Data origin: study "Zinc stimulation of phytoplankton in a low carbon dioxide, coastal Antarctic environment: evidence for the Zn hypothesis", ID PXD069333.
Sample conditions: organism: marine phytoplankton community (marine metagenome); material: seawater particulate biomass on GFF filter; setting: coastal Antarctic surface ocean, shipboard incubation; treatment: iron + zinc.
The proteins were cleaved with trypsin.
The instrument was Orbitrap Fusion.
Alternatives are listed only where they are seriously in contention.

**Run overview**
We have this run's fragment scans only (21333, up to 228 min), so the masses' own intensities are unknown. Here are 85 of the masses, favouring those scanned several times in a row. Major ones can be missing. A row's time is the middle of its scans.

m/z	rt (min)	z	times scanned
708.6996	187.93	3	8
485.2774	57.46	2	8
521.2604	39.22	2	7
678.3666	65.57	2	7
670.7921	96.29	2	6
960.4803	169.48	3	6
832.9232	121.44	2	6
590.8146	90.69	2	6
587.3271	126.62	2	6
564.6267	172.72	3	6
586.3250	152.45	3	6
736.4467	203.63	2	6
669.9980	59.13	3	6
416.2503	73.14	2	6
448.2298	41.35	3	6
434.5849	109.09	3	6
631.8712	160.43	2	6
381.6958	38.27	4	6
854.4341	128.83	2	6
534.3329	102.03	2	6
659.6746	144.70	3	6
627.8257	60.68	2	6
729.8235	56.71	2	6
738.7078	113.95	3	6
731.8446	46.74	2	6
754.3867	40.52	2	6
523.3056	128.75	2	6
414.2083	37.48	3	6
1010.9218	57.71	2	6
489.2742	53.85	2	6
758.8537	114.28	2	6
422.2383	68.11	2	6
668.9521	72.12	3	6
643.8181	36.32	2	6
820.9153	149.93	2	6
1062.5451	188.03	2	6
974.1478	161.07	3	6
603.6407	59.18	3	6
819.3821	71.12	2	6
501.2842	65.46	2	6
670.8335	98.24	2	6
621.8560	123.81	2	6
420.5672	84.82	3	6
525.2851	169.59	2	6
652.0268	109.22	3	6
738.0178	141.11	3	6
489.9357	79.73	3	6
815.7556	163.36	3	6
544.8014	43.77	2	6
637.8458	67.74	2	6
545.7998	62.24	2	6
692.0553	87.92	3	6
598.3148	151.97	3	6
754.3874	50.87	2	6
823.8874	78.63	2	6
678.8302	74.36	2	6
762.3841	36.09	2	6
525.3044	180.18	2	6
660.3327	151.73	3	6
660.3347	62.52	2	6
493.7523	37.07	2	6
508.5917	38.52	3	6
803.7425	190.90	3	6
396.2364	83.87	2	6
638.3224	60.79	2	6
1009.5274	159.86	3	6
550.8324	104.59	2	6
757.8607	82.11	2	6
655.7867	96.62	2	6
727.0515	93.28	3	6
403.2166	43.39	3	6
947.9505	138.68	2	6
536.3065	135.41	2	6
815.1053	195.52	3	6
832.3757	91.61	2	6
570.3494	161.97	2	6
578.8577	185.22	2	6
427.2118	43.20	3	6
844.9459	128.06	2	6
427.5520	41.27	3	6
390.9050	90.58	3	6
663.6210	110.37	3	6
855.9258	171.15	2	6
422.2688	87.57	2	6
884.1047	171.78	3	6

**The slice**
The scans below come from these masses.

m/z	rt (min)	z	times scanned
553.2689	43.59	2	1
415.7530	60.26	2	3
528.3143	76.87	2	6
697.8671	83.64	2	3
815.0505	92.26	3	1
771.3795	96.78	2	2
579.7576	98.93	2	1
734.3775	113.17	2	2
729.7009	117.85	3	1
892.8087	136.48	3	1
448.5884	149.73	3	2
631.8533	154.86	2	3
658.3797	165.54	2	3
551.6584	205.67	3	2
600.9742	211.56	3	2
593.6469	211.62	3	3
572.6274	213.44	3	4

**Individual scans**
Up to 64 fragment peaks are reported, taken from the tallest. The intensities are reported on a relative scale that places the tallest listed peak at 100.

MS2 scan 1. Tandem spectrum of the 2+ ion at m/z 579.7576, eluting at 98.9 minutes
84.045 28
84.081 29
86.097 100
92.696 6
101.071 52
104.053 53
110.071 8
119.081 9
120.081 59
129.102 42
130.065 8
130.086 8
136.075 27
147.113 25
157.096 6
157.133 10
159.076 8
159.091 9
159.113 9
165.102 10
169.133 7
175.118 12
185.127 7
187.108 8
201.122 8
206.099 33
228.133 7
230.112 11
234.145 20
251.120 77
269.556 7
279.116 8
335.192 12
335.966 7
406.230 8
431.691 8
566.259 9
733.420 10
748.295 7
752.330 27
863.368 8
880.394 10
Best hit: MFQWC(+57.02)ATSK 99%
Assignments: 147.113 y(1); 234.145 y(2); 335.192 y(3); 406.230 y(4); 566.259 y(5); 752.330 y(6); 880.394 y(7); 279.116 b(2); 129.102 y(1)-18; 130.086 y(1)-17; 863.368 y(7)-17; 431.691 y(7)-18^2; 251.120 a(2); 84.045 immonium Q-17; 84.081 immonium K-17; 101.071 immonium Q; 104.053 immonium M; 120.081 immonium F; 159.091 immonium W

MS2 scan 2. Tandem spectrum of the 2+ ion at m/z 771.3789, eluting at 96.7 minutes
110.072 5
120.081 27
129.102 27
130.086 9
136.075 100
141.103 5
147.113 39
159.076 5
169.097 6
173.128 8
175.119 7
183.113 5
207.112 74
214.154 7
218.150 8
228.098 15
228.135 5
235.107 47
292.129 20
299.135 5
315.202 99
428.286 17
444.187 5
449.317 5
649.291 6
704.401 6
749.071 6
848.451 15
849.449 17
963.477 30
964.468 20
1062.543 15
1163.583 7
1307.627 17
Best hit: YAGSTVDSGEFLPAK 99%
Assignments: 147.113 y(1); 218.150 y(2); 315.202 y(3); 428.286 y(4); 704.401 y(6); 848.451 y(8); 963.477 y(9); 1062.543 y(10); 1163.583 y(11); 235.107 b(2); 292.129 b(3); 129.102 y(1)-18; 130.086 y(1)-17; 207.112 a(2); 141.103 PA-28 internal; 169.097 PA internal; 120.081 immonium F; 136.075 immonium Y

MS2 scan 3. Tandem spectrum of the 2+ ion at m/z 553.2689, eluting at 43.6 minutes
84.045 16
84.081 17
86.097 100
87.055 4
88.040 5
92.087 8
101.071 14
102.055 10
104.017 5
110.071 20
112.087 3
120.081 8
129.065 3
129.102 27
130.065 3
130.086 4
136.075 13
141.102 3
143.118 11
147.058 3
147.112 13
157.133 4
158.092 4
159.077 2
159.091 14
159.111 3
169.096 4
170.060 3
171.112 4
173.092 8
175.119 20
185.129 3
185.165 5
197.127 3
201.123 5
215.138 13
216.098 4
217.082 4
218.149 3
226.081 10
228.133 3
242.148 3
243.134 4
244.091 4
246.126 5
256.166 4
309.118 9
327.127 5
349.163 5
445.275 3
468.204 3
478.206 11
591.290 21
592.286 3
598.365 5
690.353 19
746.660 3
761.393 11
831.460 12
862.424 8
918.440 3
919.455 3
Best hit: ENTAVLEC(+71.04)R 90%
Assignments: 175.119 y(1); 349.163 y(2); 478.206 y(3); 591.290 y(4); 690.353 y(5); 761.393 y(6); 244.091 b(2); 158.092 y(1)-17; 226.081 b(2)-18; 327.127 b(3)-18; 102.055 a(1); 216.098 a(2); 143.118 AV-28 internal; 171.112 AV internal; 173.092 TA internal; 215.138 LE-28 internal; 243.134 LE internal; 84.045 immonium E-18; 86.097 immonium L/I; 87.055 immonium N; 112.087 immonium R-17

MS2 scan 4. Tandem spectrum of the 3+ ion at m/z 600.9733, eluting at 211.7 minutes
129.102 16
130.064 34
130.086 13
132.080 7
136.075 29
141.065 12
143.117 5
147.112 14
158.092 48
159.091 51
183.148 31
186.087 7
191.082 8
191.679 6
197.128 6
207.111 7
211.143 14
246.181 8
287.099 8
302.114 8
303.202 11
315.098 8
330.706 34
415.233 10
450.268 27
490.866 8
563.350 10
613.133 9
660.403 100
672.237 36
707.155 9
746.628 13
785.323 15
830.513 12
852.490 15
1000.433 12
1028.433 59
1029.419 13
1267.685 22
Best hit: NAYWDLWGLPLFGVK plus a sodium ion in place of a proton (+21.982 Da), site not determined 90%
Assignments: 147.112 y(1); 246.181 y(2); 303.202 y(3); 450.268 y(4); 563.350 y(5); 660.403 y(6); 330.706 y(6)^2; 830.513 y(8); 186.087 b(2); 672.237 b(5); 785.323 b(6); 1028.433 b(8); 129.102 y(1)-18; 130.086 y(1)-17; 158.092 a(2); 1000.433 a(8); 183.148 LP-28 internal; 211.143 LP internal; 415.233 PLFG internal; 136.075 immonium Y; 159.091 immonium W

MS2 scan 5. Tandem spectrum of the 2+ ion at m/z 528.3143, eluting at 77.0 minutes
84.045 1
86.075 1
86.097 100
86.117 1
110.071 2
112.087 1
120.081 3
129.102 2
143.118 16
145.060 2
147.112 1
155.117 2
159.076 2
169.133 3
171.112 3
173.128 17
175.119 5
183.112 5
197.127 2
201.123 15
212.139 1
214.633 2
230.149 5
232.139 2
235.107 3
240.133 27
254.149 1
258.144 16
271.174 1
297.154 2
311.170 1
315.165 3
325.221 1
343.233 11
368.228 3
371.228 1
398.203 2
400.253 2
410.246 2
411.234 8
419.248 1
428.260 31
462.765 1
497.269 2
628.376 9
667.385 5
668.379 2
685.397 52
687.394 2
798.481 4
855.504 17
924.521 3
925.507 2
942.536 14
Best hit: IGSIGTVPVGR 75%
Assignments: 175.119 y(1); 232.139 y(2); 428.260 y(4); 685.397 y(7); 798.481 y(8); 942.536 y(10); 171.112 b(2); 258.144 b(3); 371.228 b(4); 411.234 y(4)-17; 667.385 y(7)-18; 924.521 y(10)-18; 925.507 y(10)-17; 462.765 y(10)-18^2; 240.133 b(3)-18; 143.118 a(2); 230.149 a(3); 343.233 a(4); 145.060 GS internal; 159.076 GT internal; 169.133 VP-28 internal; 173.128 SI-28 internal; 183.112 SI-18 internal; 197.127 VP internal; 201.123 SI internal; 254.149 PVG internal; 315.165 GSIG internal; 86.097 immonium L/I; 112.087 immonium R-17

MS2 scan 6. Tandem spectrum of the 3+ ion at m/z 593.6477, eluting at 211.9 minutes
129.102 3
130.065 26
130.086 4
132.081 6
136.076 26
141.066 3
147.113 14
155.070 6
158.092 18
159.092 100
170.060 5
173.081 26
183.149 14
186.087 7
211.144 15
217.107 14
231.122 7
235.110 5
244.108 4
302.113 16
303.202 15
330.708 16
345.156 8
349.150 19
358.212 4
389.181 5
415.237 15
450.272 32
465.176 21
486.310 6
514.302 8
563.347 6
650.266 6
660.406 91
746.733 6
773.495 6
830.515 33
Compared with scan 4, the neutral mass is about 21.98 Da lighter. Recurring here: scan 4's b(2), y(1), y(3), y(4), y(6), y(6)^2 and y(8).
Best hit: NAYWDLWGLPLFGVK 99%
Assignments: 147.113 y(1); 303.202 y(3); 450.272 y(4); 660.406 y(6); 330.708 y(6)^2; 773.495 y(7); 830.515 y(8); 186.087 b(2); 349.150 b(3); 129.102 y(1)-18; 130.086 y(1)-17; 158.092 a(2); 183.149 LP-28 internal; 211.144 LP internal; 235.110 AY internal; 244.108 WG internal; 302.113 WD internal; 358.212 PLF internal; 415.237 PLFG internal; 465.176 YWD internal; 514.302 PLFGV internal; 136.076 immonium Y; 159.092 immonium W

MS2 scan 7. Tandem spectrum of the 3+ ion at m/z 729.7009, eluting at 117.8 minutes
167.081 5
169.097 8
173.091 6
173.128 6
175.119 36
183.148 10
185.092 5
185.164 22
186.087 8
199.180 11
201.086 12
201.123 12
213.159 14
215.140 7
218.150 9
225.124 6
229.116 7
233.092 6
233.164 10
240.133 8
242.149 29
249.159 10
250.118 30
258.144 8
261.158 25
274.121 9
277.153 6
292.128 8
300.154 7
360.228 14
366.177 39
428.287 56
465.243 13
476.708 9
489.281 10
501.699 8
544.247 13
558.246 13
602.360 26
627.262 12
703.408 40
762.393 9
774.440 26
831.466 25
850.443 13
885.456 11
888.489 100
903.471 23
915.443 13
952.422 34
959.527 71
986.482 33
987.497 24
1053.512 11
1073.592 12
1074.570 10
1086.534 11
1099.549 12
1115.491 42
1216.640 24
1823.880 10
Best hit: LC(+57.02)ESHPVEYIAGGATLNSIR 99%
Assignments: 175.119 y(1); 489.281 y(4); 602.360 y(5); 703.408 y(6); 774.440 y(7); 831.466 y(8); 888.489 y(9); 959.527 y(10); 274.121 b(2); 627.262 b(5); 952.422 b(8); 476.708 b(8)^2; 1115.491 b(9); 558.246 b(9)^2; 173.091 AT internal; 173.128 SI-28 internal; 186.087 AGG internal; 201.123 SI internal; 215.140 TL internal; 229.116 VE internal; 242.149 IAG internal; 249.159 YI-28 internal; 277.153 YI internal

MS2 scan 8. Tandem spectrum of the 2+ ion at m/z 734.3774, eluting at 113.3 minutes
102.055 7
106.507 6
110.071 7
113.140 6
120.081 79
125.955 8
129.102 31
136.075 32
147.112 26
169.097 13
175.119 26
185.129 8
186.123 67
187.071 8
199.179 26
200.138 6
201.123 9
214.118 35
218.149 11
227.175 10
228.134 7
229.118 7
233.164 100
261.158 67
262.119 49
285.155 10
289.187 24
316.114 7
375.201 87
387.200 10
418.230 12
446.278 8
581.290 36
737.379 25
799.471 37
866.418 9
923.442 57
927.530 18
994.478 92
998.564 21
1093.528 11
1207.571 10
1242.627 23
Best hit: LFNVAGEGVYEAAK 99%
Assignments: 147.112 y(1); 218.149 y(2); 289.187 y(3); 418.230 y(4); 581.290 y(5); 737.379 y(7); 866.418 y(8); 923.442 y(9); 994.478 y(10); 261.158 b(2); 375.201 b(3); 129.102 y(1)-18; 200.138 y(2)-18; 201.123 y(2)-17; 233.164 a(2); 186.123 NV-28 internal; 187.071 GE internal; 214.118 NV internal; 228.134 VAG internal; 262.119 FN internal; 285.155 NVA internal; 102.055 immonium E; 120.081 immonium F; 136.075 immonium Y

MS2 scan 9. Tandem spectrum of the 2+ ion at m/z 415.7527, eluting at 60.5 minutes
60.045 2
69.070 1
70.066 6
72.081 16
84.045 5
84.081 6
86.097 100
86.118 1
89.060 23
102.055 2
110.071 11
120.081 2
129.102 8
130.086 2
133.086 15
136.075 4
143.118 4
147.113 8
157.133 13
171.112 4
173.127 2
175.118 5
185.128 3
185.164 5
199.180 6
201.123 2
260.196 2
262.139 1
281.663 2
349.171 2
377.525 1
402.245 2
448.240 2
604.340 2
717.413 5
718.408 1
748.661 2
Best hit: IGIVVSDK 99%
Assignments: 147.113 y(1); 262.139 y(2); 349.171 y(3); 448.240 y(4); 717.413 y(7); 171.112 b(2); 129.102 y(1)-18; 130.086 y(1)-17; 143.118 a(2); 60.045 immonium S; 72.081 immonium V; 84.081 immonium K-17; 86.097 immonium L/I

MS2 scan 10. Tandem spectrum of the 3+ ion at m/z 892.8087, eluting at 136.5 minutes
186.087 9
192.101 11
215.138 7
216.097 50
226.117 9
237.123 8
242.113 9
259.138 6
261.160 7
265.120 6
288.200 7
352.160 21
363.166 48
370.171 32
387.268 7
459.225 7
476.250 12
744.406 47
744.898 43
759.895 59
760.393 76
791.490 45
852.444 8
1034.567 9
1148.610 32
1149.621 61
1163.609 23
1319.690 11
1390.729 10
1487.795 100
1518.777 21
Best hit: SQFLLTGSAGQVPAGVENEPHAVVLR 90%
Assignments: 288.200 y(2); 387.268 y(3); 791.490 y(7); 1034.567 y(9); 1163.609 y(10); 1319.690 y(12); 1390.729 y(13); 1487.795 y(14); 744.406 y(14)^2; 216.097 b(2); 363.166 b(3); 476.250 b(4); 1148.610 y(23)-18^2; 459.225 b(4)-17; 186.087 GQ internal; 215.138 LT internal; 226.117 PAG internal; 261.160 FL internal

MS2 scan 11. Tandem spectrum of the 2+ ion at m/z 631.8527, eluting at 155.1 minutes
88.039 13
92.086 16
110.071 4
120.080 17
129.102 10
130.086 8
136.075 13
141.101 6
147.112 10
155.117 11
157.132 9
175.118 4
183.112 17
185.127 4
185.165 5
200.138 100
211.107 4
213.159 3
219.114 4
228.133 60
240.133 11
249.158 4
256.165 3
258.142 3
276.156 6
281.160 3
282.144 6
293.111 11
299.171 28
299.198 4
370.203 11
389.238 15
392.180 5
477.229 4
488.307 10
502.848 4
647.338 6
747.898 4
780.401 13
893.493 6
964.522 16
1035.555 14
Best hit: NLAAIYEVIEK 99%
Assignments: 147.112 y(1); 276.156 y(2); 389.238 y(3); 488.307 y(4); 780.401 y(6); 893.493 y(7); 964.522 y(8); 1035.555 y(9); 228.133 b(2); 299.171 b(3); 370.203 b(4); 129.102 y(1)-18; 130.086 y(1)-17; 258.142 y(2)-18; 211.107 b(2)-17; 281.160 b(3)-18; 282.144 b(3)-17; 200.138 a(2); 157.132 LA-28 internal; 185.127 LA internal; 185.165 VI-28 internal; 213.159 VI internal; 256.165 LAA internal; 293.111 YE internal; 392.180 YEV internal; 477.229 AIYE internal; 136.075 immonium Y

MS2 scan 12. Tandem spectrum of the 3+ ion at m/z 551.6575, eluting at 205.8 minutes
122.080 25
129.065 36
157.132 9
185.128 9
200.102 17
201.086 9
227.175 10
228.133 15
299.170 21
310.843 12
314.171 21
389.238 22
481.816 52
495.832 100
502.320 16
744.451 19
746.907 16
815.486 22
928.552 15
Best hit: GAALNAVQIAELLLEK 90%
Assignments: 389.238 y(3); 502.320 y(4); 744.451 y(6); 815.486 y(7); 129.065 b(2); 200.102 b(3); 299.170 ALN internal; 314.171 IAE internal

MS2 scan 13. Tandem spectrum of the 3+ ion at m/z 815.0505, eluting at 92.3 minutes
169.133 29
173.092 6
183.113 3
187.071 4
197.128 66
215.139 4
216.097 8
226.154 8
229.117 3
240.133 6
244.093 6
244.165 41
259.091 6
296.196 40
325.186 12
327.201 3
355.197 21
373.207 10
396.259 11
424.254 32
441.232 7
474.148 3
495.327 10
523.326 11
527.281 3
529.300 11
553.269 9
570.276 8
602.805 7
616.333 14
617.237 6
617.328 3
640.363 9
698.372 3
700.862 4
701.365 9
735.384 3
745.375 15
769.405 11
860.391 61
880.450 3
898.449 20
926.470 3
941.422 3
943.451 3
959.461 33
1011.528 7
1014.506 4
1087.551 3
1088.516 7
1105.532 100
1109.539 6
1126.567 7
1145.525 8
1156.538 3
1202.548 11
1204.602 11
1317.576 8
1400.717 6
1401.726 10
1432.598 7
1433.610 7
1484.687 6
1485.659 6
Best hit: AEKPTIEEIDDGGEVDESGVEPK 75%
Assignments: 244.165 y(2); 373.207 y(3); 529.300 y(5); 616.333 y(6); 745.375 y(7); 860.391 y(8); 959.461 y(9); 1088.516 y(10); 1145.525 y(11); 1202.548 y(12); 1317.576 y(13); 1432.598 y(14); 527.281 b(5); 640.363 b(6); 769.405 b(7); 898.449 b(8); 1011.528 b(9); 1126.567 b(10); 1484.687 b(14); 226.154 y(2)-18; 355.197 y(3)-18; 880.450 b(8)-18; 1109.539 b(10)-17; 173.092 a(2); 187.071 GE internal; 197.128 TI-18 internal; 215.139 TI internal; 229.117 ID internal; 244.093 GGE internal; 259.091 EE internal; 327.201 KPT internal; 441.232 PTIE internal; 570.276 PTIEE internal; 1433.610 y(14) 13C

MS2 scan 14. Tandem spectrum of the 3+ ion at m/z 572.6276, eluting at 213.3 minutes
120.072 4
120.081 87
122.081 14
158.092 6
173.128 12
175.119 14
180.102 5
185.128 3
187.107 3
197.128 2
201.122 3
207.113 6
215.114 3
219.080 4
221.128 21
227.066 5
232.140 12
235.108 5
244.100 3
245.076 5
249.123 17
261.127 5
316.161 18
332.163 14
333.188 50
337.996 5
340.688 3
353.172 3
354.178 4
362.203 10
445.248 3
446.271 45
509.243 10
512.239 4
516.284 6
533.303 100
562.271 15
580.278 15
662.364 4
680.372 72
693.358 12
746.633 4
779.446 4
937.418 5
Best hit: TFLM(+15.99)AIEDVFSITGR 99%
Assignments: 175.119 y(1); 232.140 y(2); 333.188 y(3); 446.271 y(4); 533.303 y(5); 680.372 y(6); 340.688 y(6)^2; 779.446 y(7); 249.123 b(2); 362.203 b(3); 509.243 b(4); 580.278 b(5); 693.358 b(6); 158.092 y(1)-17; 215.114 y(2)-17; 316.161 y(3)-17; 662.364 y(6)-18; 516.284 b(5)-64; 562.271 b(5)-18; 221.128 a(2); 173.128 SI-28 internal; 185.128 AI internal; 201.122 SI internal; 207.113 FS-28 internal; 219.080 M(+15.99)A internal; 227.066 ED-18 internal; 235.108 FS internal; 245.076 ED internal; 261.127 LM(+15.99) internal; 332.163 LM(+15.99)A internal; 445.248 LM(+15.99)AI internal; 120.081 immonium F

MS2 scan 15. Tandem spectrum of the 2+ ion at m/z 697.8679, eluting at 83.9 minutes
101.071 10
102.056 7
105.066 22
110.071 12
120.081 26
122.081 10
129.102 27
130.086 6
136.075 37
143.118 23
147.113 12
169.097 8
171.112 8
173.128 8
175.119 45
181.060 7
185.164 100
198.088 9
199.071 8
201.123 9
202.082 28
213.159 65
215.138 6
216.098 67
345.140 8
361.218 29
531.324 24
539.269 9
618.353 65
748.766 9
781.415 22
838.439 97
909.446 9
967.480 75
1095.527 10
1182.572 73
Best hit: unknown

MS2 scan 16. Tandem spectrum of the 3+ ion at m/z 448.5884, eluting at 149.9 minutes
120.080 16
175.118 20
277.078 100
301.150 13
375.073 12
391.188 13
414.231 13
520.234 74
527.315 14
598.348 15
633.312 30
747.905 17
Best hit: VSGGLLAILESER 99%
Assignments: 175.118 y(1); 391.188 y(3); 520.234 y(4); 633.312 y(5); 301.150 b(4); 414.231 b(5); 527.315 b(6); 598.348 b(7)

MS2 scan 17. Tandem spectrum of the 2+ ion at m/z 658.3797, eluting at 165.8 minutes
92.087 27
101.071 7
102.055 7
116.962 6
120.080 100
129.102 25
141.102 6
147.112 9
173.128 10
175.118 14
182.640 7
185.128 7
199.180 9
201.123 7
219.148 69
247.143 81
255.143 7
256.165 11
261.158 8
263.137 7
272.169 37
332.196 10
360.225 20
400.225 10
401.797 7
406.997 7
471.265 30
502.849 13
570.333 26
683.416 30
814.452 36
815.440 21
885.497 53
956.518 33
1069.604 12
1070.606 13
Best hit: VFLAAMLVAQPR 99%
Assignments: 175.118 y(1); 272.169 y(2); 400.225 y(3); 471.265 y(4); 570.333 y(5); 683.416 y(6); 814.452 y(7); 885.497 y(8); 956.518 y(9); 1069.604 y(10); 247.143 b(2); 360.225 b(3); 255.143 y(2)-17; 219.148 a(2); 185.128 LA internal; 256.165 LAA internal; 261.158 FL internal; 332.196 FLA internal; 101.071 immonium Q; 120.080 immonium F; 1070.606 y(10) 13C

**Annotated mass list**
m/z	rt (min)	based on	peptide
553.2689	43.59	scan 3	ENTAVLEC(+71.04)R
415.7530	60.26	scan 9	IGIVVSDK
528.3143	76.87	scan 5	IGSIGTVPVGR (uncertain)
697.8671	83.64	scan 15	unlabelled
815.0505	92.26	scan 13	AEKPTIEEIDDGGEVDESGVEPK (uncertain)
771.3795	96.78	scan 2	YAGSTVDSGEFLPAK
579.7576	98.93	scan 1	MFQWC(+57.02)ATSK
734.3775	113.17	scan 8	LFNVAGEGVYEAAK
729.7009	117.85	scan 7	LC(+57.02)ESHPVEYIAGGATLNSIR
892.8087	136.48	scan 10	SQFLLTGSAGQVPAGVENEPHAVVLR
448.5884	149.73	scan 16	VSGGLLAILESER
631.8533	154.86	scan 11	NLAAIYEVIEK
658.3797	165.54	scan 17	VFLAAMLVAQPR
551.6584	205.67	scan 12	GAALNAVQIAELLLEK
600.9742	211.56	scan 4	NAYWDLWGLPLFGVK with a sodium ion in place of a proton (+21.982 Da); the site is not settled
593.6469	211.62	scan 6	NAYWDLWGLPLFGVK
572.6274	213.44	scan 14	TFLM(+15.99)AIEDVFSITGR